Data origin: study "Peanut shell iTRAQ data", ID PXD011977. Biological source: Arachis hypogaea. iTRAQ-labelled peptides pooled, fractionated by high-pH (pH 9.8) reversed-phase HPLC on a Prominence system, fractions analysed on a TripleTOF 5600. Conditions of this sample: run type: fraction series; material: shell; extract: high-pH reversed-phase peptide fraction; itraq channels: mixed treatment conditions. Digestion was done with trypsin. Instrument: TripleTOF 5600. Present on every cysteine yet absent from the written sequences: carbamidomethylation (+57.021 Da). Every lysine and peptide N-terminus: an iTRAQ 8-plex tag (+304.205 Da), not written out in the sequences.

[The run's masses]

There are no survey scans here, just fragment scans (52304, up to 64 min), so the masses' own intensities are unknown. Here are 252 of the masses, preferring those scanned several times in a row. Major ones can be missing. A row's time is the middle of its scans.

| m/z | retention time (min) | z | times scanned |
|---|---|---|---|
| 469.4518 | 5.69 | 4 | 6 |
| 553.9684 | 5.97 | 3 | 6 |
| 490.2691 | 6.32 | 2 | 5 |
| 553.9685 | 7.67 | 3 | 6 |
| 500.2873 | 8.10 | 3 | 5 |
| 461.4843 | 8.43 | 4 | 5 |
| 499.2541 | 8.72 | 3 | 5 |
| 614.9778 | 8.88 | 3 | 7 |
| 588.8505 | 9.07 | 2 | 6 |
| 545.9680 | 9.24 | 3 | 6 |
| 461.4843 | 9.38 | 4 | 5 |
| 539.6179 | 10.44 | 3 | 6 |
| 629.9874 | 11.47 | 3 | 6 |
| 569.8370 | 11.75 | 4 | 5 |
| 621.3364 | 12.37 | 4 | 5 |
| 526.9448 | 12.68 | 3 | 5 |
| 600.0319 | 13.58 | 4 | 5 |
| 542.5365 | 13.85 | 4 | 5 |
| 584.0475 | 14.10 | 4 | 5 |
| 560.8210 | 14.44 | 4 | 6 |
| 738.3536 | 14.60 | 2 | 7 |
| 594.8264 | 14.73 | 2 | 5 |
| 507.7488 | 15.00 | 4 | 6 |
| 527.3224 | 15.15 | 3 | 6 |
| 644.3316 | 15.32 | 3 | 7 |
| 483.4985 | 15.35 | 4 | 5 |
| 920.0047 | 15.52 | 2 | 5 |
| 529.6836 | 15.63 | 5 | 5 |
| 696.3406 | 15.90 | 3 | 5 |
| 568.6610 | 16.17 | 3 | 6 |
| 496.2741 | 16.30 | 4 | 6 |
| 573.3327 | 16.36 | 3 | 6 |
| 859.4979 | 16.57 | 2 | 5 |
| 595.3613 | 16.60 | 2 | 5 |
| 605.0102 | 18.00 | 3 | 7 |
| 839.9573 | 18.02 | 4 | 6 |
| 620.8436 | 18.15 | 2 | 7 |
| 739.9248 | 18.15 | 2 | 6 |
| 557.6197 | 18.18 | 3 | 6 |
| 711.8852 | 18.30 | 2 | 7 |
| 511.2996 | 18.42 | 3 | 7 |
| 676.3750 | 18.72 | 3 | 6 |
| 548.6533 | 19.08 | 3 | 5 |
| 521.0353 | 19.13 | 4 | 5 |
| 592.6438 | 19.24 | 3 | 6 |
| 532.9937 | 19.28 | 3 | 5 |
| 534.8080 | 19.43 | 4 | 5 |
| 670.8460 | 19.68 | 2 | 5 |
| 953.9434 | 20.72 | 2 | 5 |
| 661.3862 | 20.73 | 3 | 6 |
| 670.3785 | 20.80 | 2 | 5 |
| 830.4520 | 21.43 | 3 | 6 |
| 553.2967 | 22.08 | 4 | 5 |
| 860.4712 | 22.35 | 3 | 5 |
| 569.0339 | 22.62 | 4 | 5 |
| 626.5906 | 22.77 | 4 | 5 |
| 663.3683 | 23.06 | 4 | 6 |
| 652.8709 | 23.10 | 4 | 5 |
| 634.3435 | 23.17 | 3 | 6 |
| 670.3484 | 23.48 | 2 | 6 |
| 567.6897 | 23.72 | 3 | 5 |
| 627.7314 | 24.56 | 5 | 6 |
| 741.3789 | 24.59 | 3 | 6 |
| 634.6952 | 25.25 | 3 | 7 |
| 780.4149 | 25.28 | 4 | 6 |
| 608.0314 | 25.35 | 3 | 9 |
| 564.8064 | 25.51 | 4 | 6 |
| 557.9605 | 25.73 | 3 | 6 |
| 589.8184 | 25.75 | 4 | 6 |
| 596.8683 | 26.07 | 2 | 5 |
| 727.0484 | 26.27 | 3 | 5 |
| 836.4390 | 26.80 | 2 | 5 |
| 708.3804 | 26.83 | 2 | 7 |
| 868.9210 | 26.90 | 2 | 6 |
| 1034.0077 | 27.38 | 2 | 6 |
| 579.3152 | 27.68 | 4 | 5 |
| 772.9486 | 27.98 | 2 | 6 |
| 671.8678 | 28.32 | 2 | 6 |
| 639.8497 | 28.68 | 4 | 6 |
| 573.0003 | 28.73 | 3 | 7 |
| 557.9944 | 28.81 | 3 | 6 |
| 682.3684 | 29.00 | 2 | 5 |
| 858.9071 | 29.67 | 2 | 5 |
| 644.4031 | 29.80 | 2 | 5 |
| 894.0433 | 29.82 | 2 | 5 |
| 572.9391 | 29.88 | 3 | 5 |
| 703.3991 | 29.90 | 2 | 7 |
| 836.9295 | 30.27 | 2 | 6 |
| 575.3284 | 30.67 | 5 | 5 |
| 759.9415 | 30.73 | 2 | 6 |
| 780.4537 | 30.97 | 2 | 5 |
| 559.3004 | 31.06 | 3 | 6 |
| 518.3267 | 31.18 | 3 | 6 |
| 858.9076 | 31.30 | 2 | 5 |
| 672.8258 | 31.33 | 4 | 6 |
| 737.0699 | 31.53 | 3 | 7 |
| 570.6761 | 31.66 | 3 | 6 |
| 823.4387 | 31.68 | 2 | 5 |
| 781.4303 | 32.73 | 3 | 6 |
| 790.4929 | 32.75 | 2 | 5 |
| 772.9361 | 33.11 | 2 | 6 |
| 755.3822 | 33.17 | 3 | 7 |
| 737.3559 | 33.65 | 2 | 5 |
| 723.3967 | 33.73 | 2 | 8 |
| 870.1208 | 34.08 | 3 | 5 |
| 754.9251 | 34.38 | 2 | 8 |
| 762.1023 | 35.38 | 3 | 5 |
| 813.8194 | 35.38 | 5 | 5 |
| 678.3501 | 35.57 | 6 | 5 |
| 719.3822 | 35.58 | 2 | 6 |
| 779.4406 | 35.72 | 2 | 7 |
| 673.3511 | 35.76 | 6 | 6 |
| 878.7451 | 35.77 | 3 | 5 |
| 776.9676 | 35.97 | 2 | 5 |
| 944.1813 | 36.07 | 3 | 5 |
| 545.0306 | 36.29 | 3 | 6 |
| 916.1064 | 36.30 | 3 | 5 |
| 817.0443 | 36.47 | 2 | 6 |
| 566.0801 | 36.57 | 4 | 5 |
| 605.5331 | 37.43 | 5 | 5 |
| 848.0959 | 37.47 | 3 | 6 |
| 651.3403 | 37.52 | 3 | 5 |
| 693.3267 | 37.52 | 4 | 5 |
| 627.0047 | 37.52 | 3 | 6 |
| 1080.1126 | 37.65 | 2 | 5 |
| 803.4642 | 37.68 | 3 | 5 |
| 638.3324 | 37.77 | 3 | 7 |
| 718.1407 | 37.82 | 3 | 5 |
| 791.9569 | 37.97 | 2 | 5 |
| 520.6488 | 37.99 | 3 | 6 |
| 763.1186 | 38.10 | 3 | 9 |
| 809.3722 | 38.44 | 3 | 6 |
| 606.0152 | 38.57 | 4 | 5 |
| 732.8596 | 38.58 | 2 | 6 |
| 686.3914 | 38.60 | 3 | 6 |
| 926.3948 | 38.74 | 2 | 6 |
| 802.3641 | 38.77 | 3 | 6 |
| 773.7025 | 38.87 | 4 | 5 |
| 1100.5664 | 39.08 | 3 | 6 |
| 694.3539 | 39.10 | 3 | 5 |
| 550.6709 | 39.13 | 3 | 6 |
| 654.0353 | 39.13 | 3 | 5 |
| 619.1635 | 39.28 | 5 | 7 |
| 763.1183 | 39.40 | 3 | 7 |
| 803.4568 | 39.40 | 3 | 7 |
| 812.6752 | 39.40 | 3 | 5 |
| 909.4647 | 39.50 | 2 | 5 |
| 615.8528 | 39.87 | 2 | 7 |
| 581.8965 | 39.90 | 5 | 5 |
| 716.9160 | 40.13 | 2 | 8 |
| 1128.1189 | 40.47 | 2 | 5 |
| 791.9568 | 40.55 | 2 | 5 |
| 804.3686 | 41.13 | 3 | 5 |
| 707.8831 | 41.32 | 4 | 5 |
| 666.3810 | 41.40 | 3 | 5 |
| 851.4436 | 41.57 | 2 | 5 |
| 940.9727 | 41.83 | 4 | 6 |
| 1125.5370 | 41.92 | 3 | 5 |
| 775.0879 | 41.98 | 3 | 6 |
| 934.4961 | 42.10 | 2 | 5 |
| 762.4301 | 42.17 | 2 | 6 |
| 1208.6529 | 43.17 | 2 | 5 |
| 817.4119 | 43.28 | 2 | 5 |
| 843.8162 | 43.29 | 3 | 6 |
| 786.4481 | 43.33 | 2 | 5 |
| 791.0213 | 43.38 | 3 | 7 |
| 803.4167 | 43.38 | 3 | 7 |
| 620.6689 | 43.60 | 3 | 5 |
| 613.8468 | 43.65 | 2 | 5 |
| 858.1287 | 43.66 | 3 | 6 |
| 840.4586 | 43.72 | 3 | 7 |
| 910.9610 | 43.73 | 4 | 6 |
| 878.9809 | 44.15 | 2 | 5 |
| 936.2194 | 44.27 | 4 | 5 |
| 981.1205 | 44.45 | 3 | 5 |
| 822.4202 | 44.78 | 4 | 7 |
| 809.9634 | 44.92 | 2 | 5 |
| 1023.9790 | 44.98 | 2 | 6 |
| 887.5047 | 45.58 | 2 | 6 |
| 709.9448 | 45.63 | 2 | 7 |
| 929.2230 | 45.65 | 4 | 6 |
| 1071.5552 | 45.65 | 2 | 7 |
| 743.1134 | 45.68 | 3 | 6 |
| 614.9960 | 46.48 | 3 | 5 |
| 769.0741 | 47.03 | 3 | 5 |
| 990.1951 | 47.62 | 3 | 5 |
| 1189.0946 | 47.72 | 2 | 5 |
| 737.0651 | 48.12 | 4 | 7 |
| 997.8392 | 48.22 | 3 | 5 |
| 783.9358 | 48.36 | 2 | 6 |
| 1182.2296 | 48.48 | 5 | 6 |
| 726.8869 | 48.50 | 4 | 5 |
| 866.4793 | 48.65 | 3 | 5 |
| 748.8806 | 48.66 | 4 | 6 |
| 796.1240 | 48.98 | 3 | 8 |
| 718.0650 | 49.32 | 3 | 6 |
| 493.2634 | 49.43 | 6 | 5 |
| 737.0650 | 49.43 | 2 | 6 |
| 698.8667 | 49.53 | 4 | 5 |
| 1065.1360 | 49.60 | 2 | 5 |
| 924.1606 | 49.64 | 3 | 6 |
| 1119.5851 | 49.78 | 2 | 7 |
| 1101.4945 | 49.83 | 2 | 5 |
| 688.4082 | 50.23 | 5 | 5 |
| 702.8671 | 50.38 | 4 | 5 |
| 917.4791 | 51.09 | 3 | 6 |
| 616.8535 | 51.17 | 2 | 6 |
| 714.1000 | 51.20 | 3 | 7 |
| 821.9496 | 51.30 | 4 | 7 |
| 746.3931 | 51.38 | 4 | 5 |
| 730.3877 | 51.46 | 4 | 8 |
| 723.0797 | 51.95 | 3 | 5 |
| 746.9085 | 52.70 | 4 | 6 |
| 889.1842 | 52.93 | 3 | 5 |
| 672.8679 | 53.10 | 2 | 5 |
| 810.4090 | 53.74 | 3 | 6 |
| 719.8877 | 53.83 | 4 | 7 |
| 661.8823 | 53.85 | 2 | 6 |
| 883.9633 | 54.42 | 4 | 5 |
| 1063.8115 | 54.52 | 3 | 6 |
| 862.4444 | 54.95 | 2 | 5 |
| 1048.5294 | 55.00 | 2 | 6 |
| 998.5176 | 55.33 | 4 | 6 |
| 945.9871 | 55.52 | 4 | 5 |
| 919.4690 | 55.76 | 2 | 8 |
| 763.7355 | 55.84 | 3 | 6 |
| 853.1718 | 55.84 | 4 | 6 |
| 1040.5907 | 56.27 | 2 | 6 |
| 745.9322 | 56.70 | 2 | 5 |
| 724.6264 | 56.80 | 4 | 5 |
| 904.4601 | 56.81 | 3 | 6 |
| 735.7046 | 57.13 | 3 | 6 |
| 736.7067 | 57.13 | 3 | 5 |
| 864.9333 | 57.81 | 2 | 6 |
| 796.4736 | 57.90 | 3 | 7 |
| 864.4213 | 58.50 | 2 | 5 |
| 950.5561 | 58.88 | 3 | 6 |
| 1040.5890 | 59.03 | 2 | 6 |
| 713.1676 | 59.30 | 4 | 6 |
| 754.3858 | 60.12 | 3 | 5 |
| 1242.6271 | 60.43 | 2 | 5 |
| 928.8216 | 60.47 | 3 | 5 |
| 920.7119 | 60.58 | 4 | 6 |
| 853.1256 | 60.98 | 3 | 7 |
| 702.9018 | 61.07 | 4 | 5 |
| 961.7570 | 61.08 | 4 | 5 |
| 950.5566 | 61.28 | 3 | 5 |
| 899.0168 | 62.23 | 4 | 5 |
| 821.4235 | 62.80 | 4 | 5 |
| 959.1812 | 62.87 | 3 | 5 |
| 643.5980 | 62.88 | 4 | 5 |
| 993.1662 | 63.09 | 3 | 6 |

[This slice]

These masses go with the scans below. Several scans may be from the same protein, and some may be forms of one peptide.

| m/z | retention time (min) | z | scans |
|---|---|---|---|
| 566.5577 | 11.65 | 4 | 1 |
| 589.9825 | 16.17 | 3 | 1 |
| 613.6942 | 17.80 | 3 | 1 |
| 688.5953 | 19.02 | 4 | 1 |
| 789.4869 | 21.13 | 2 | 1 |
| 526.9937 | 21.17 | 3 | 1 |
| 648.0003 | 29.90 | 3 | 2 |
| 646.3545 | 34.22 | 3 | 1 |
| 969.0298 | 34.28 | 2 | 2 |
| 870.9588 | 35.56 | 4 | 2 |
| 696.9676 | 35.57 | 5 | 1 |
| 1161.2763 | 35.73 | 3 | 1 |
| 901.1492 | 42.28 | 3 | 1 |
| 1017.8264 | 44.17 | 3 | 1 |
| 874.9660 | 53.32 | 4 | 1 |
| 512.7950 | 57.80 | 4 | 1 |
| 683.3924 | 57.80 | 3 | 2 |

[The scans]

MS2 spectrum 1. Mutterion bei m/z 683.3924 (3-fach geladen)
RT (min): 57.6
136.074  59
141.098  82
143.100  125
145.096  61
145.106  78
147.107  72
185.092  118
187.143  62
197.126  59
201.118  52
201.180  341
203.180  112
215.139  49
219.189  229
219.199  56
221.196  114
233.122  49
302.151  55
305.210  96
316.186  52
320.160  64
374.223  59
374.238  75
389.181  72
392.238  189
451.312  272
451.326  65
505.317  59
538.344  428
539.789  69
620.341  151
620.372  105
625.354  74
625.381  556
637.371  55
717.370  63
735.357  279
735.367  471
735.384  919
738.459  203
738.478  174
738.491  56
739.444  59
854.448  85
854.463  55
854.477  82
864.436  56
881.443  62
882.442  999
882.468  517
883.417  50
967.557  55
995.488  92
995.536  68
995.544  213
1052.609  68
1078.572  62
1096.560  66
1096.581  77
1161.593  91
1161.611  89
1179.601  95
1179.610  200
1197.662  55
Identified fragments:
m/z 451.312: y1 +K
m/z 538.344: y2 +S
m/z 625.381: y3 +S
m/z 738.459: y4 +L
m/z 392.238: b1 +S
m/z 505.317: b2 +L
m/z 620.341: b3 +D
m/z 735.384: b4 +D
m/z 882.442: b5 +F
m/z 995.536: b6 +I
m/z 1096.581: b7 +T
m/z 717.370: b4-H2O
m/z 864.436: b5-H2O
m/z 1078.572: b7-H2O
m/z 1179.610: b8-H2O
m/z 854.448: a5
m/z 316.186: internal-ITT
m/z 305.210: cleaved tag
Potential peptides:
#1 SLDDFITTILSSK [0.99]
Protein: Glycosyltransferase N-terminal domain-containing protein (Ahy_A07g031574, A0A445C4C9)

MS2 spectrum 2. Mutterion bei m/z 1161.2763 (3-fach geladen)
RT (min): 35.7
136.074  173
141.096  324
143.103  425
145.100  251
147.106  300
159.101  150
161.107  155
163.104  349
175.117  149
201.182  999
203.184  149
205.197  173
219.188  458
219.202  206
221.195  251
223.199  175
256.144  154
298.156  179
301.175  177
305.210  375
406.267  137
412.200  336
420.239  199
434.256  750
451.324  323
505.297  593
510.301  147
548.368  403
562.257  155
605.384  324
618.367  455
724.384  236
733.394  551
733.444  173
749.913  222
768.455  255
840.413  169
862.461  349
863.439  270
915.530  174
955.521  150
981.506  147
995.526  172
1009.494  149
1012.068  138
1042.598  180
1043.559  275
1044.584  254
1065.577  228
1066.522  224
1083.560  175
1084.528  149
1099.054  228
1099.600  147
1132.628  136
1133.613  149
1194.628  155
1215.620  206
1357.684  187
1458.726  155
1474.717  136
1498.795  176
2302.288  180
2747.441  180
Identified fragments:
m/z 451.324: y1 +K
m/z 548.368: y2 +P
m/z 605.384: y3 +G
m/z 768.455: y4 +Y
m/z 915.530: y5 +F
m/z 1215.620: y9
m/z 1458.726: y11 +NE
m/z 434.256: b1 +E
m/z 505.297: b2 +A
m/z 618.367: b3 +L
m/z 733.394: b4 +D
m/z 862.461: b5 +E
m/z 1066.522: b7 +FG
m/z 749.913: b8++ +K
m/z 955.521: b11++ +PWQ
m/z 1012.068: b12++ +L
m/z 1133.613: b14++ +NE
m/z 406.267: a1
m/z 412.200: internal-PWQ
m/z 136.074: Y immonium
Potential peptides:
#1 EALDEFGKPWQLNEGDGAFYGPK selected as M+1 [0.98]
Protein: threonine--tRNA ligase (Ahy_A05g025339, A0A445D857)

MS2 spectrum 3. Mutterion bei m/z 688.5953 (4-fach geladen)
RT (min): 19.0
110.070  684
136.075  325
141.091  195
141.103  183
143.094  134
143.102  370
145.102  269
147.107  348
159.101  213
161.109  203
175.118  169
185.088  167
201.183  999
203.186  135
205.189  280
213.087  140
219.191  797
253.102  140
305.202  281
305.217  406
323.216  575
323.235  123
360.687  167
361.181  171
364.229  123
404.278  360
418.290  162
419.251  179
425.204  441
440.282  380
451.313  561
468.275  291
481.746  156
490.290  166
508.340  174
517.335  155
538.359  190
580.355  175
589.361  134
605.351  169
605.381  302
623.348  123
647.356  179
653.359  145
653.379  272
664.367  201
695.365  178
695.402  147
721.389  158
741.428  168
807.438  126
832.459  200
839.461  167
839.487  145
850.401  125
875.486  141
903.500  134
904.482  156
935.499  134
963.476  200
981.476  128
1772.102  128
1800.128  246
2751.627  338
Identified fragments:
m/z 451.313: y1 +K
m/z 580.355: y2 +E
m/z 419.251: b1 +N
m/z 490.290: b2 +A
m/z 664.367: b4 +SS
m/z 832.459: b6 +PA
m/z 903.500: b7 +A
m/z 875.486: a7
Potential peptides:
#1 NASSPAAIAEEGPDEAELN(+0.98)EK [0.30]
#2 NASSPAAIAEEGPDEAELNEK selected as M+1 [0.05]
The 1 Da shift has two readings: isotope or deamidation.
Protein: glutamate synthase (NADH) (Ahy_A07g034061, A0A445CAS1), if the peptide is right

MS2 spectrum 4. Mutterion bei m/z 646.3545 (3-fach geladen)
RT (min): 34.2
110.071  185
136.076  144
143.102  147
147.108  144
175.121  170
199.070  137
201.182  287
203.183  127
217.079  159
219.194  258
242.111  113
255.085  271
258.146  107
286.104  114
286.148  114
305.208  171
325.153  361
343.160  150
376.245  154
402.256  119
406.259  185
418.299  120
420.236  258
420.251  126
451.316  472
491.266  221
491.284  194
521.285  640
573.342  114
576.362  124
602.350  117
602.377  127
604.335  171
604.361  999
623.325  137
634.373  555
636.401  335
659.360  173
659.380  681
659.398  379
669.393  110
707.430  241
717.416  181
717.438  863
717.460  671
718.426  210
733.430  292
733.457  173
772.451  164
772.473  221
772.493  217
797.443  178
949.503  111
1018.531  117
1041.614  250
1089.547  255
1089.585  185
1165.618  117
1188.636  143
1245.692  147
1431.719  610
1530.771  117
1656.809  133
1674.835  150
Identified fragments:
m/z 175.121: y1 +R
m/z 602.350: y5
m/z 659.380: y6 +G
m/z 772.473: y7 +I
m/z 406.259: b1 +T
m/z 521.285: b2 +D
m/z 634.373: b3 +L
m/z 733.430: b4 +V
m/z 949.503: b6 +SE
m/z 286.148: y2-NH3
m/z 1018.531: b7-H2O
m/z 258.146: internal-IGS
Potential peptides:
#1 TDLVSESEIGSLVQR [0.99]
Protein: CobW C-terminal domain-containing protein (Ahy_A09g041804, A0A445BDU1)

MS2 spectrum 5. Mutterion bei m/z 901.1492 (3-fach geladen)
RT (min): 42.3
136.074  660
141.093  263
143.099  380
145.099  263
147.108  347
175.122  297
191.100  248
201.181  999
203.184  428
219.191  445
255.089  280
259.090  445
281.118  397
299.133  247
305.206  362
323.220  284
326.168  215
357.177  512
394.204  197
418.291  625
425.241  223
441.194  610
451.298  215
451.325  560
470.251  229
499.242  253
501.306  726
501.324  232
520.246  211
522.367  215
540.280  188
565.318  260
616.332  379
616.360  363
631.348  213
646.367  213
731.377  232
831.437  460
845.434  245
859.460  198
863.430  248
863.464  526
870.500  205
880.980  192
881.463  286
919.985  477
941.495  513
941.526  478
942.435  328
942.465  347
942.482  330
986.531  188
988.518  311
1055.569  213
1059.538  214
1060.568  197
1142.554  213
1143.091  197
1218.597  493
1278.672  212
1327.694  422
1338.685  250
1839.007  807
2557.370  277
Identified fragments:
m/z 175.122: y1 +R
m/z 501.306: y5
m/z 616.332: y6 +D
m/z 731.377: y7 +D
m/z 941.495: y9 +PI
m/z 1327.694: y13
m/z 863.464: y16++ +REI
m/z 1839.007: y17 +L
m/z 919.985: y17++
m/z 1142.554: y21++
m/z 418.291: b1 +L
m/z 863.430: b5
m/z 631.348: b8++ +LRE
m/z 831.437: b12++
m/z 880.980: b13++ +V
m/z 357.177: y7-H2O++
m/z 616.360: b3-H2O
m/z 845.434: b5-H2O
m/z 425.241: internal-VPID
Potential peptides:
#1 LSENDLREISEAVPIDDVAGVR [0.99]
Protein: NADP-dependent oxidoreductase domain-containing protein (Ahy_A06g027506, A0A445CNX1)

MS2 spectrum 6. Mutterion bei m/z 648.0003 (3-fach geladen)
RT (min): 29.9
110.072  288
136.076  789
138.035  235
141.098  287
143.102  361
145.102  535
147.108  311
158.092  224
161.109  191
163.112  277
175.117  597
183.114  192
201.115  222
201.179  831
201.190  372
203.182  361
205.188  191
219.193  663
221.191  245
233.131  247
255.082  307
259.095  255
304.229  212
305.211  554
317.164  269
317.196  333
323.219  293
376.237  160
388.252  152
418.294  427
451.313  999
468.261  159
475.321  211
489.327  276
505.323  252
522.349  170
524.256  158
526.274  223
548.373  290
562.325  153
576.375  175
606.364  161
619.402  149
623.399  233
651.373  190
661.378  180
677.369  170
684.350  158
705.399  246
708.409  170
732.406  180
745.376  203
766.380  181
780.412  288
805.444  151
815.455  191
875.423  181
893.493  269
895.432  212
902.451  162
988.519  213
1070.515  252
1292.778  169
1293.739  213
Identified fragments:
m/z 175.117: y1 +R
m/z 524.256: y4 +AFM
m/z 766.380: y6 +EL
m/z 895.432: y7 +E
m/z 526.274: y8++ +R
m/z 677.369: b3 +GWE
m/z 745.376: b10++
m/z 158.092: y1-NH3
m/z 875.423: b12-H2O++
m/z 305.211: cleaved tag
Potential peptides:
#1 GWEVDREELAFMR [0.90]
Protein: S1 motif domain-containing protein (Ahy_B08g088987, A0A444XWG2)

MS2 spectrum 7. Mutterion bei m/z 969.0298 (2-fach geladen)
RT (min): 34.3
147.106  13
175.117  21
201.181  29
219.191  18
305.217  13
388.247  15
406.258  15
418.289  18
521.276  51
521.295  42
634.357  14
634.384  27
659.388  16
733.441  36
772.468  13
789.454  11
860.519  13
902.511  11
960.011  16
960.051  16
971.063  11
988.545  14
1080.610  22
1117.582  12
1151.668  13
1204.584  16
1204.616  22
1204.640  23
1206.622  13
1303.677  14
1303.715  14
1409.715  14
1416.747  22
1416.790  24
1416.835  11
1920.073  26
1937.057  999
The same neutral mass as scan 4, in a different charge state and at about the same time. The peaks in common include scan 4's b1, b2, b4, y1, y6 and y7.
Identified fragments:
m/z 175.117: y1 +R
m/z 659.388: y6
m/z 772.468: y7 +I
m/z 988.545: y9 +SE
m/z 1117.582: y10 +E
m/z 1204.616: y11 +S
m/z 1303.677: y12 +V
m/z 1416.790: y13 +L
m/z 406.258: b1 +T
m/z 521.295: b2 +D
m/z 733.441: b4 +LV
m/z 960.011: prec-H2O++
m/z 1937.057: prec
Potential peptides:
#1 TDLVSESEIGSLVQR [0.90]
Protein: CobW C-terminal domain-containing protein (Ahy_A09g041804, A0A445BDU1)

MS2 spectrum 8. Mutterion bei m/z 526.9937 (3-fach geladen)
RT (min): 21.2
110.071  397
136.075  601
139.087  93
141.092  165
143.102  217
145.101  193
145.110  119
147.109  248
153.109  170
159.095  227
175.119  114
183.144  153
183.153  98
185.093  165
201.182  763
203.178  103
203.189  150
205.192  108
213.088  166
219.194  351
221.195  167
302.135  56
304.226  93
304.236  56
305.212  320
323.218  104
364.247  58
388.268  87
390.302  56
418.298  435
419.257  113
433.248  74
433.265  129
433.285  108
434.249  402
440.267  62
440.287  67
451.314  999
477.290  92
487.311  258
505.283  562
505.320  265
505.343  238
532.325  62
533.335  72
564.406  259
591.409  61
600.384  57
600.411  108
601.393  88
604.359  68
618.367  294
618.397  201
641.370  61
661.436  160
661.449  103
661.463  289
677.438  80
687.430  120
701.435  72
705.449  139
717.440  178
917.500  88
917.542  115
Identified fragments:
m/z 451.314: y1 +K
m/z 564.406: y2 +I
m/z 661.449: y3 +P
m/z 418.298: b1 +L
m/z 505.320: b2 +S
m/z 705.449: b4 +LS
m/z 917.542: b6 +PD
m/z 487.311: b2-H2O
m/z 600.411: b3-H2O
m/z 687.430: b4-H2O
m/z 390.302: a1
m/z 305.212: cleaved tag
Potential peptides:
#1 LSLSPDPIK selected as M+1 [0.99]
Protein: threonine--tRNA ligase (Ahy_A05g025339, A0A445D857)

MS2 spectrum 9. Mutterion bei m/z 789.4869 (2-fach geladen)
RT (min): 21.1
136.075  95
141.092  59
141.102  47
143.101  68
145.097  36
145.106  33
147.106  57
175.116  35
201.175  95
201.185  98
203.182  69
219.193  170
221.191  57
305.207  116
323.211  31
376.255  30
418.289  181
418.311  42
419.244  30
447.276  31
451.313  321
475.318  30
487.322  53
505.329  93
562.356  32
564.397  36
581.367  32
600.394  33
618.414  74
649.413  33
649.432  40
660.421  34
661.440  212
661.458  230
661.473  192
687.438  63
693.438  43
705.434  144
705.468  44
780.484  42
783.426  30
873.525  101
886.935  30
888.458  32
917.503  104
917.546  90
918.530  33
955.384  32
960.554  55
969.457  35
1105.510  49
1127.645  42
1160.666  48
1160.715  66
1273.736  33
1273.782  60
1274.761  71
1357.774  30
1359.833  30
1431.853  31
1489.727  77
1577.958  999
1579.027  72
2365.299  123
Identified fragments:
m/z 451.313: y1 +K
m/z 564.397: y2 +I
m/z 661.458: y3 +P
m/z 873.525: y5 +PD
m/z 960.554: y6 +S
m/z 1160.666: y8 +SL
m/z 418.289: b1 +L
m/z 505.329: b2 +S
m/z 618.414: b3 +L
m/z 705.434: b4 +S
m/z 917.503: b6 +PD
m/z 1127.645: b8 +PI
m/z 487.322: b2-H2O
m/z 600.394: b3-H2O
m/z 687.438: b4-H2O
m/z 780.484: prec-H2O++
m/z 1577.958: prec
m/z 305.207: cleaved tag
Potential peptides:
#1 LSLSPDPIK [0.99]
Protein: threonine--tRNA ligase (Ahy_A05g025339, A0A445D857)

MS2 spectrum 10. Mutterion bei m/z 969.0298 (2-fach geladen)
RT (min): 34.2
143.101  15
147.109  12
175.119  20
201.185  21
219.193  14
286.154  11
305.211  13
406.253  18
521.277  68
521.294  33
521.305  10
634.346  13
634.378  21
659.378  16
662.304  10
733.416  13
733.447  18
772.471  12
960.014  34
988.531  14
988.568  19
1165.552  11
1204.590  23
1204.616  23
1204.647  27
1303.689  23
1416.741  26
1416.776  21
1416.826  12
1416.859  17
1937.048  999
Same precursor as scan 7 and at about the same time. The peaks in common include scan 7's b4, y1, y6, y7, y9, y11, y12 and y13.
Identified fragments:
m/z 175.119: y1 +R
m/z 659.378: y6
m/z 772.471: y7 +I
m/z 988.531: y9 +SE
m/z 1204.616: y11 +SE
m/z 1303.689: y12 +V
m/z 1416.776: y13 +L
m/z 406.253: b1 +T
m/z 521.294: b2 +D
m/z 634.378: b3 +L
m/z 733.447: b4 +V
m/z 286.154: y2-NH3
m/z 960.014: prec-H2O++
m/z 1937.048: prec
m/z 305.211: cleaved tag
Potential peptides:
#1 TDLVSESEIGSLVQR [0.99]
Protein: CobW C-terminal domain-containing protein (Ahy_A09g041804, A0A445BDU1)

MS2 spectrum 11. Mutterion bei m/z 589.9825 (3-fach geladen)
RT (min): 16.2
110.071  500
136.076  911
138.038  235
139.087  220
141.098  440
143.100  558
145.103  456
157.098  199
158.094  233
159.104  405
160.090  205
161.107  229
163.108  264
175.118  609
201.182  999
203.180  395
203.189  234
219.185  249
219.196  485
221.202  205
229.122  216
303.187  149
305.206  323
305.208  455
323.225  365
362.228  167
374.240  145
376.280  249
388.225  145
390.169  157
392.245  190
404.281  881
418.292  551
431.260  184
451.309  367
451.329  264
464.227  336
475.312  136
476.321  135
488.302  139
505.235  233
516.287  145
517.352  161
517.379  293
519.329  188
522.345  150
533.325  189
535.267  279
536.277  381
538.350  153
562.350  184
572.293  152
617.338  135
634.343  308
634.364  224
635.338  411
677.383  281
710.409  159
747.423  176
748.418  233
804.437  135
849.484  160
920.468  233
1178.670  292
Identified fragments:
m/z 175.118: y1 +R
m/z 464.227: y4 +GTM
m/z 535.267: y5 +A
m/z 634.343: y6 +V
m/z 747.423: y7 +I
m/z 418.292: b1 +L
m/z 475.312: b2 +G
m/z 562.350: b3 +S
m/z 677.383: b4 +D
m/z 920.468: b6 +DQ
m/z 158.094: y1-NH3
Potential peptides:
#1 LGSDDQTIVAGTMR [0.60]
#2 LGSDNQTIVAGTMR selected as M+1 [0.30]
Different peptides fit this precursor.
Protein: diphthine methyl ester synthase (Ahy_A01g000609, A0A445EKN9), if the peptide is right

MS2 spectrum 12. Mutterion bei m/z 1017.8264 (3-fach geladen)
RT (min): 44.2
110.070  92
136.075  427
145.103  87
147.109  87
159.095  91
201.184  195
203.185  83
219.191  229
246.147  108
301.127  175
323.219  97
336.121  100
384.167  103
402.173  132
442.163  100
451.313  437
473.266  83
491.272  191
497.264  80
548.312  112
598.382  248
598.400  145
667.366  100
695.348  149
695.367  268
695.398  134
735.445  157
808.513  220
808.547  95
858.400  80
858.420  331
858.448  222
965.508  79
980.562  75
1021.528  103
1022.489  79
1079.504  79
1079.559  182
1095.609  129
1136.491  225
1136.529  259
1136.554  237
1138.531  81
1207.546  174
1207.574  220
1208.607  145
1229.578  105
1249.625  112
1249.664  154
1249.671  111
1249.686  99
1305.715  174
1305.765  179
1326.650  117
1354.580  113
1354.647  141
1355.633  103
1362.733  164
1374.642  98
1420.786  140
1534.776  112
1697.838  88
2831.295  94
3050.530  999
Identified fragments:
m/z 451.313: y1 +K
m/z 598.382: y2 +F
m/z 735.445: y3 +H
m/z 965.508: y5 +DD
m/z 1079.559: y6 +N
m/z 1249.664: y8 +GL
m/z 1362.733: y9 +L
m/z 1534.776: y11 +GD
m/z 1697.838: y12 +Y
m/z 491.272: b2 +GE
m/z 695.367: b4 +GF
m/z 858.420: b5 +Y
m/z 1136.529: b7 +YD
m/z 1207.546: b8 +A
m/z 1354.647: b9 +F
m/z 473.266: b2-H2O
m/z 336.121: internal-YGD
m/z 442.163: internal-YYD
m/z 110.070: H immonium
m/z 136.075: Y immonium
Potential peptides:
#1 GEGFYYDAFYGDLGLNDDHFK [0.99]
Protein: threonine--tRNA ligase (Ahy_A05g025339, A0A445D857)

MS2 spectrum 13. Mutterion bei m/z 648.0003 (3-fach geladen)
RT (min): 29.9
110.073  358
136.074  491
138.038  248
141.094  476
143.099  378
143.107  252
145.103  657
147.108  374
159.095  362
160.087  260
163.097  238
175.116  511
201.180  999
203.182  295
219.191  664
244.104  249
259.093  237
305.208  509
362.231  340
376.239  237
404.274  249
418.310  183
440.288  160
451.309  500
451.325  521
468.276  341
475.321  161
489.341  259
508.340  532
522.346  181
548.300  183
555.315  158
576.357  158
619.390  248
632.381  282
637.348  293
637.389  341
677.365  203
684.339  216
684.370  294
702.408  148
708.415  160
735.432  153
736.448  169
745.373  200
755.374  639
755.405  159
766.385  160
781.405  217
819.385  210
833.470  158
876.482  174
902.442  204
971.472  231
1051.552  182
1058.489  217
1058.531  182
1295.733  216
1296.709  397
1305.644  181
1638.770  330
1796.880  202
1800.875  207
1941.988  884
The same precursor as scan 6 and at about the same time. Recurring here: that scan's b3, b10++, y1 and y6.
Identified fragments:
m/z 175.116: y1 +R
m/z 637.348: y5
m/z 766.385: y6 +E
m/z 1051.552: y8 +RE
m/z 362.231: b1 +G
m/z 548.300: b2 +W
m/z 677.365: b3 +E
m/z 1305.644: b8
m/z 745.373: b10++ +LA
Potential peptides:
#1 GWEVDREELAFMR [0.90]
Protein: S1 motif domain-containing protein (Ahy_B08g088987, A0A444XWG2)

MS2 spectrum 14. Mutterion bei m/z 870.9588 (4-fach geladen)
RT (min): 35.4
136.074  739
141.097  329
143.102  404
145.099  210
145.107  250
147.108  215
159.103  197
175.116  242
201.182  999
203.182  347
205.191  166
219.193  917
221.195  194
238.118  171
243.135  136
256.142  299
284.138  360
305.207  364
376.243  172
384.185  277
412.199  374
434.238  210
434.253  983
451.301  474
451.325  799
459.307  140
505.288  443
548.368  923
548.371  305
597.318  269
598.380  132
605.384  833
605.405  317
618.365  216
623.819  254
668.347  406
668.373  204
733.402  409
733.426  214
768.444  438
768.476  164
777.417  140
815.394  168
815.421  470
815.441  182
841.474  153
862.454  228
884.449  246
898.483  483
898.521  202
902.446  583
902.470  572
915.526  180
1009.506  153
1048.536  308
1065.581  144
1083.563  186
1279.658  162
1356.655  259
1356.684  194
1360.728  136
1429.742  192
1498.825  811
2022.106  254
Identified fragments:
m/z 451.325: y1 +K
m/z 548.371: y2 +P
m/z 605.384: y3 +G
m/z 768.444: y4 +Y
m/z 915.526: y5 +F
m/z 434.253: b1 +E
m/z 505.288: b2 +A
m/z 618.365: b3 +L
m/z 733.402: b4 +D
m/z 862.454: b5 +E
m/z 1009.506: b6 +F
m/z 1498.825: b8 +GK
m/z 898.483: y5-NH3
m/z 1048.536: b7-H2O
m/z 1429.742: b20-H2O++
m/z 136.074: Y immonium
Potential peptides:
#1 EALDEFGKPWQLNEGDGAFYGPK [0.99]
Protein: threonine--tRNA ligase (Ahy_A05g025339, A0A445D857)

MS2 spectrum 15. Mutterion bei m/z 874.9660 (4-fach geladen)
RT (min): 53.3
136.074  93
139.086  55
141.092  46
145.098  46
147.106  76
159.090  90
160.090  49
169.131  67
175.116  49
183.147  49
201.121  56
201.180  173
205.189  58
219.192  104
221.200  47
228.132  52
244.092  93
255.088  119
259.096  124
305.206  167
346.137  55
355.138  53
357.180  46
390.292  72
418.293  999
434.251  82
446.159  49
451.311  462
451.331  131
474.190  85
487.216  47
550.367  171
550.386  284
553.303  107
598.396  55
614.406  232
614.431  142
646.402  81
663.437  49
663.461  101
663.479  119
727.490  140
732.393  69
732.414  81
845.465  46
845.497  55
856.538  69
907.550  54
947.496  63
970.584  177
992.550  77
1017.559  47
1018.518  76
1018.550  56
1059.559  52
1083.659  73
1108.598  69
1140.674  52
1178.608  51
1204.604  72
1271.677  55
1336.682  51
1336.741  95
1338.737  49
Identified fragments:
m/z 451.311: y1 +K
m/z 550.386: y2 +V
m/z 663.479: y3 +I
m/z 1108.598: y7
m/z 1336.741: y9 +DL
m/z 418.293: b1 +I
m/z 614.406: b3 +PV
m/z 727.490: b4 +I
m/z 856.538: b5 +E
m/z 970.584: b6 +N
m/z 1083.659: b7 +L
m/z 1140.674: b8 +G
m/z 390.292: a1
m/z 201.121: internal-LS
m/z 228.132: internal-NL
m/z 244.092: internal-EN
Potential peptides:
#1 IPVIENLGATEDQFDTIDLSDNEIVK [0.90]
Protein: U2A'/phosphoprotein 32 family A C-terminal domain-containing protein (Ahy_A04g019610, A0A445DG83)

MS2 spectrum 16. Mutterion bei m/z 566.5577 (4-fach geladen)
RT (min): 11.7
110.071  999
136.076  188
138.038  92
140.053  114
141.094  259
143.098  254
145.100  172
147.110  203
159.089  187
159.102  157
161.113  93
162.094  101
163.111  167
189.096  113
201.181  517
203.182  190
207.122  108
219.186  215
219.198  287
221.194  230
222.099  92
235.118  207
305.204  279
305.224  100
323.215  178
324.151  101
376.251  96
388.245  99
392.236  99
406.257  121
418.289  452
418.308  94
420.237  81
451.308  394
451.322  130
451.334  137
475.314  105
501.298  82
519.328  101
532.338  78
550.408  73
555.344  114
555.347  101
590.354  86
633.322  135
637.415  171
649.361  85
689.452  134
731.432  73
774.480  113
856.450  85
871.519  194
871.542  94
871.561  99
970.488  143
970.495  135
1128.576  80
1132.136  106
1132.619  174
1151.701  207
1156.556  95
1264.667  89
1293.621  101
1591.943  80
Identified fragments:
m/z 451.322: y1 +K
m/z 637.415: y3 +SV
m/z 774.480: y4 +H
m/z 871.519: y5 +P
m/z 418.289: b1 +L
m/z 555.347: b2 +H
m/z 856.450: b5 +EGD
m/z 970.488: b6 +N
m/z 1156.556: b7 +W
m/z 1293.621: b8 +H
m/z 110.071: H immonium
m/z 159.089: W immonium
Potential peptides:
#1 LHEGDNWHVPHSVK [0.99]
Protein: Bet v I/Major latex protein domain-containing protein (Ahy_A07g031744, A0A445C4U8)

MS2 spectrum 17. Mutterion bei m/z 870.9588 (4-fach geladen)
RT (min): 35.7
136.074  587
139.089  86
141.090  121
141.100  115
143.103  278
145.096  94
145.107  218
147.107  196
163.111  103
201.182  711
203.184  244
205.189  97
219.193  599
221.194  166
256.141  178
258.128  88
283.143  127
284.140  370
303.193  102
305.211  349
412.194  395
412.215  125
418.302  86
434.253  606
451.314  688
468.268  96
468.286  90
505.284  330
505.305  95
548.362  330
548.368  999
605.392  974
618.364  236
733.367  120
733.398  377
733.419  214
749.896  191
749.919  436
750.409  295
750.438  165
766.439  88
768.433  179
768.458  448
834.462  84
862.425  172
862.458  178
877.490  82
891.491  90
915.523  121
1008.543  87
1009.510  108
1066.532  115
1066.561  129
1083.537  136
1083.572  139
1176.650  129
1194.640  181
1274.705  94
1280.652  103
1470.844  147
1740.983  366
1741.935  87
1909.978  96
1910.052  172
The same precursor as scan 14 and at about the same time. Shared peaks include scan 14's b4, b5, b6, y1, y2, y3, y4 and y5.
Identified fragments:
m/z 451.314: y1 +K
m/z 548.368: y2 +P
m/z 605.392: y3 +G
m/z 768.458: y4 +Y
m/z 915.523: y5 +F
m/z 434.253: b1 +E
m/z 505.284: b2 +A
m/z 733.398: b4 +LD
m/z 862.458: b5 +E
m/z 1009.510: b6 +F
m/z 1066.532: b7 +G
m/z 749.919: b8++ +K
m/z 891.491: b10++ +PW
m/z 1910.052: b11 +Q
m/z 750.438: y4-H2O
m/z 256.141: internal-PW-CO
m/z 284.140: internal-PW
m/z 412.194: internal-PWQ
m/z 766.439: internal-EFGK
m/z 136.074: Y immonium
m/z 305.211: cleaved tag
Potential peptides:
#1 EALDEFGKPWQLNEGDGAFYGPK [0.99]
Protein: threonine--tRNA ligase (Ahy_A05g025339, A0A445D857)

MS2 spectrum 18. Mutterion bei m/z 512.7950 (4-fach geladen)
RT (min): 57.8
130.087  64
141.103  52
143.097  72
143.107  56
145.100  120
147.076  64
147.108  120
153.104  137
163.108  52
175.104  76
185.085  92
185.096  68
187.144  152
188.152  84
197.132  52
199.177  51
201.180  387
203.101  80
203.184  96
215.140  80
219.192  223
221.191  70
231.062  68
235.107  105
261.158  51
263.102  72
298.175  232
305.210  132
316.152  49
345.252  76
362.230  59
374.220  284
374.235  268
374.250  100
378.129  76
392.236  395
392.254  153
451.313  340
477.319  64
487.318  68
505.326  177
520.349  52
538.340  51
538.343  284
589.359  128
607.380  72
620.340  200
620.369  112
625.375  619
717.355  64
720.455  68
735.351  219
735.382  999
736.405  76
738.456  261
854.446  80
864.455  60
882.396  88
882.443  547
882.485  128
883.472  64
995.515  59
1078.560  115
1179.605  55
The same neutral mass as scan 1, at another charge and at about the same time. Recurring here: that scan's b3, b4, b5, b6, y1, y2, y3 and y4.
Identified fragments:
m/z 451.313: y1 +K
m/z 538.343: y2 +S
m/z 625.375: y3 +S
m/z 738.456: y4 +L
m/z 392.236: b1 +S
m/z 505.326: b2 +L
m/z 620.340: b3 +D
m/z 735.382: b4 +D
m/z 882.443: b5 +F
m/z 995.515: b6 +I
m/z 261.158: y2-NH3++
m/z 720.455: y4-H2O
m/z 487.318: b2-H2O
m/z 717.355: b4-H2O
m/z 1078.560: b7-H2O
m/z 1179.605: b8-H2O
m/z 477.319: a2
m/z 854.446: a5
m/z 305.210: cleaved tag
Potential peptides:
#1 SLDDFITTILSSK [0.99]
Protein: Glycosyltransferase N-terminal domain-containing protein (Ahy_A07g031574, A0A445C4C9)

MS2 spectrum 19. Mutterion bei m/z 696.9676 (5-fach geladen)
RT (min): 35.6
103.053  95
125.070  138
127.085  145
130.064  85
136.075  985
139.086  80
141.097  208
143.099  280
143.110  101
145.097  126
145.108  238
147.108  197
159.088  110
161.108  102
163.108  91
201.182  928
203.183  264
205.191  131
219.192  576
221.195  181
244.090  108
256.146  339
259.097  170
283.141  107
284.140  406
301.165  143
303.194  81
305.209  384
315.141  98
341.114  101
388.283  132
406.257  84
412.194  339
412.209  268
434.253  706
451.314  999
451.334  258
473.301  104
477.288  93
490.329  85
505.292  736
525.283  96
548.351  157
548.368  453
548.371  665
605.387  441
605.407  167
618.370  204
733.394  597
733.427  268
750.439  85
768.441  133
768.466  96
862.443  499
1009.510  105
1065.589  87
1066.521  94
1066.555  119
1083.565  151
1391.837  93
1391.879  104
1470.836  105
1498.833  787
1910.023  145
The same neutral mass as scan 14, at another charge and at about the same time. Shared peaks include scan 14's b3, b4, b5, b6, b8, y1, y2 and y3.
Identified fragments:
m/z 451.314: y1 +K
m/z 548.371: y2 +P
m/z 605.387: y3 +G
m/z 303.194: y3++
m/z 768.466: y4 +Y
m/z 434.253: b1 +E
m/z 505.292: b2 +A
m/z 618.370: b3 +L
m/z 733.394: b4 +D
m/z 862.443: b5 +E
m/z 1009.510: b6 +F
m/z 1066.521: b7 +G
m/z 1498.833: b8 +K
m/z 1910.023: b11 +PWQ
m/z 750.439: y4-H2O
m/z 406.257: a1
m/z 477.288: a2
m/z 1470.836: a8
m/z 244.090: internal-NE
m/z 284.140: internal-PW
m/z 315.141: internal-WQ
m/z 412.194: internal-PWQ
m/z 490.329: internal-GK
m/z 525.283: internal-PWQL
m/z 136.075: Y immonium
m/z 159.088: W immonium
m/z 305.209: cleaved tag
Potential peptides:
#1 EALDEFGKPWQLNEGDGAFYGPK [0.99]
Protein: threonine--tRNA ligase (Ahy_A05g025339, A0A445D857)

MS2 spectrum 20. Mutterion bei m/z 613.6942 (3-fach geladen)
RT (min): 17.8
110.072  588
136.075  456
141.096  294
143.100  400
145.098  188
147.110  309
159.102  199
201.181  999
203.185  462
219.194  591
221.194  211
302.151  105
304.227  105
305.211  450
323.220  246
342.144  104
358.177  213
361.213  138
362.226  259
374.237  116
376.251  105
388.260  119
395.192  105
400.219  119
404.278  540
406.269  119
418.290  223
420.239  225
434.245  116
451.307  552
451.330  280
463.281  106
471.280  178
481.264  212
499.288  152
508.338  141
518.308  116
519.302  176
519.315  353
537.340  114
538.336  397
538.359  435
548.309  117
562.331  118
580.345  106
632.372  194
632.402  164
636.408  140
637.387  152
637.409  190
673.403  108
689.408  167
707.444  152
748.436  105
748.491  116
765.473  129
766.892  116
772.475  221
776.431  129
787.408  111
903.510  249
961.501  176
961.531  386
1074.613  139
Identified fragments:
m/z 451.307: y1 +K
m/z 538.359: y2 +S
m/z 637.409: y3 +V
m/z 765.473: y4 +Q
m/z 404.278: b1 +V
m/z 519.302: b2 +N(+0.98)
m/z 632.402: b3 +L
m/z 689.408: b4 +G
m/z 776.431: b5 +S
m/z 961.531: b7 +QG
m/z 1074.613: b8 +L
m/z 748.436: y4-NH3
m/z 374.237: y4-H2O++
m/z 305.211: cleaved tag
Potential peptides:
#1 VN(+0.98)LGSQGLQVSK [0.99]
Protein: a variant or close relative of NADP-dependent oxidoreductase domain-containing protein (Ahy_A06g027506, A0A445CNX1)

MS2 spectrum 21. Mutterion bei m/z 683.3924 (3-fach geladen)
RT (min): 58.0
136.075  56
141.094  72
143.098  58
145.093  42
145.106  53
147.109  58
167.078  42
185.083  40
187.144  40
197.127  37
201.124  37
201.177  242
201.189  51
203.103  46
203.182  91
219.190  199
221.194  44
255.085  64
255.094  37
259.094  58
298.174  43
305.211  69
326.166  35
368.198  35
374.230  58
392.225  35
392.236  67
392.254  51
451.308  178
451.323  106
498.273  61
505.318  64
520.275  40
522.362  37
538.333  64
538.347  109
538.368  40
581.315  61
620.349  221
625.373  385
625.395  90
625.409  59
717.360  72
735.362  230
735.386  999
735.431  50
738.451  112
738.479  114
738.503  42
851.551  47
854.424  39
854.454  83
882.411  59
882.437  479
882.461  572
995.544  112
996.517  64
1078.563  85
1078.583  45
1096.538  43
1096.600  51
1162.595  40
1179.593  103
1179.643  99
The same precursor as scan 1 and at about the same time. Shared peaks include that scan's b3, b4, b5, b6, b7, y1, y2 and y3.
Identified fragments:
m/z 451.323: y1 +K
m/z 538.347: y2 +S
m/z 625.373: y3 +S
m/z 738.479: y4 +L
m/z 851.551: y5 +I
m/z 392.254: b1 +S
m/z 620.349: b3 +LD
m/z 735.386: b4 +D
m/z 882.461: b5 +F
m/z 995.544: b6 +I
m/z 1096.600: b7 +T
m/z 717.360: b4-H2O
m/z 1078.563: b7-H2O
m/z 1179.643: b8-H2O
m/z 201.124: internal-LS
m/z 203.103: internal-TT
Potential peptides:
#1 SLDDFITTILSSK [0.99]
Protein: Glycosyltransferase N-terminal domain-containing protein (Ahy_A07g031574, A0A445C4C9)

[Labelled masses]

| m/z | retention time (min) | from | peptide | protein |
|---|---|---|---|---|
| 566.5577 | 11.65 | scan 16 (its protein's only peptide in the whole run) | LHEGDNWHVPHSVK | Bet v I/Major latex protein domain-containing protein (A0A445C4U8) (rests on one peptide) |
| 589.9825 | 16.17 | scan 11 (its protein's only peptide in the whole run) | LGSDDQTIVAGTMR (uncertain) | diphthine methyl ester synthase (A0A445EKN9), if the peptide is right (rests on one peptide) |
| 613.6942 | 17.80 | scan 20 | VN(+0.98)LGSQGLQVSK | a variant or close relative of NADP-dependent oxidoreductase domain-containing protein (A0A445CNX1) |
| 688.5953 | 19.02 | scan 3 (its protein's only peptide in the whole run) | NASSPAAIAEEGPDEAELN(+0.98)EK (only a guess) | glutamate synthase (NADH) (A0A445CAS1), if the peptide is right (rests on one peptide) |
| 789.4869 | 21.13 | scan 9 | LSLSPDPIK | threonine--tRNA ligase (A0A445D857) |
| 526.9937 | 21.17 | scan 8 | LSLSPDPIK selected as M+1 | threonine--tRNA ligase (A0A445D857) |
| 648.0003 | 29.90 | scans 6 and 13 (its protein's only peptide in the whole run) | GWEVDREELAFMR | S1 motif domain-containing protein (A0A444XWG2) (rests on one peptide) |
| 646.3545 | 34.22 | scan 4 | TDLVSESEIGSLVQR | CobW C-terminal domain-containing protein (A0A445BDU1) |
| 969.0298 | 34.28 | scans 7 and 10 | TDLVSESEIGSLVQR | CobW C-terminal domain-containing protein (A0A445BDU1) |
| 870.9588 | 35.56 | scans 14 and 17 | EALDEFGKPWQLNEGDGAFYGPK | threonine--tRNA ligase (A0A445D857) |
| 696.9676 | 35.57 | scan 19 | EALDEFGKPWQLNEGDGAFYGPK | threonine--tRNA ligase (A0A445D857) |
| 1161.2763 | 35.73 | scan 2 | EALDEFGKPWQLNEGDGAFYGPK selected as M+1 | threonine--tRNA ligase (A0A445D857) |
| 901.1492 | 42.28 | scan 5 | LSENDLREISEAVPIDDVAGVR | NADP-dependent oxidoreductase domain-containing protein (A0A445CNX1) |
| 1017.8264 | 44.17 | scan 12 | GEGFYYDAFYGDLGLNDDHFK | threonine--tRNA ligase (A0A445D857) |
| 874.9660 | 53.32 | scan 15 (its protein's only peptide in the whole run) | IPVIENLGATEDQFDTIDLSDNEIVK | U2A'/phosphoprotein 32 family A C-terminal domain-containing protein (A0A445DG83) (rests on one peptide) |
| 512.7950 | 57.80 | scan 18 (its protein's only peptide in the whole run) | SLDDFITTILSSK | Glycosyltransferase N-terminal domain-containing protein (A0A445C4C9) (rests on one peptide) |
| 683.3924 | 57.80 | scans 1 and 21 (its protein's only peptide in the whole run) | SLDDFITTILSSK | Glycosyltransferase N-terminal domain-containing protein (A0A445C4C9) (rests on one peptide) |

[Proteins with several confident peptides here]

- Scans 2, 8, 9, 12, 14, 17 and 19: 3 peptides of threonine--tRNA ligase (Ahy_A05g025339, A0A445D857). These scans cover residues 69-77, 175-195 and 520-542 of its 714 residues.
- Scans 5 and 20: 2 peptides of NADP-dependent oxidoreductase domain-containing protein (Ahy_A06g027506, A0A445CNX1) or of its close relatives.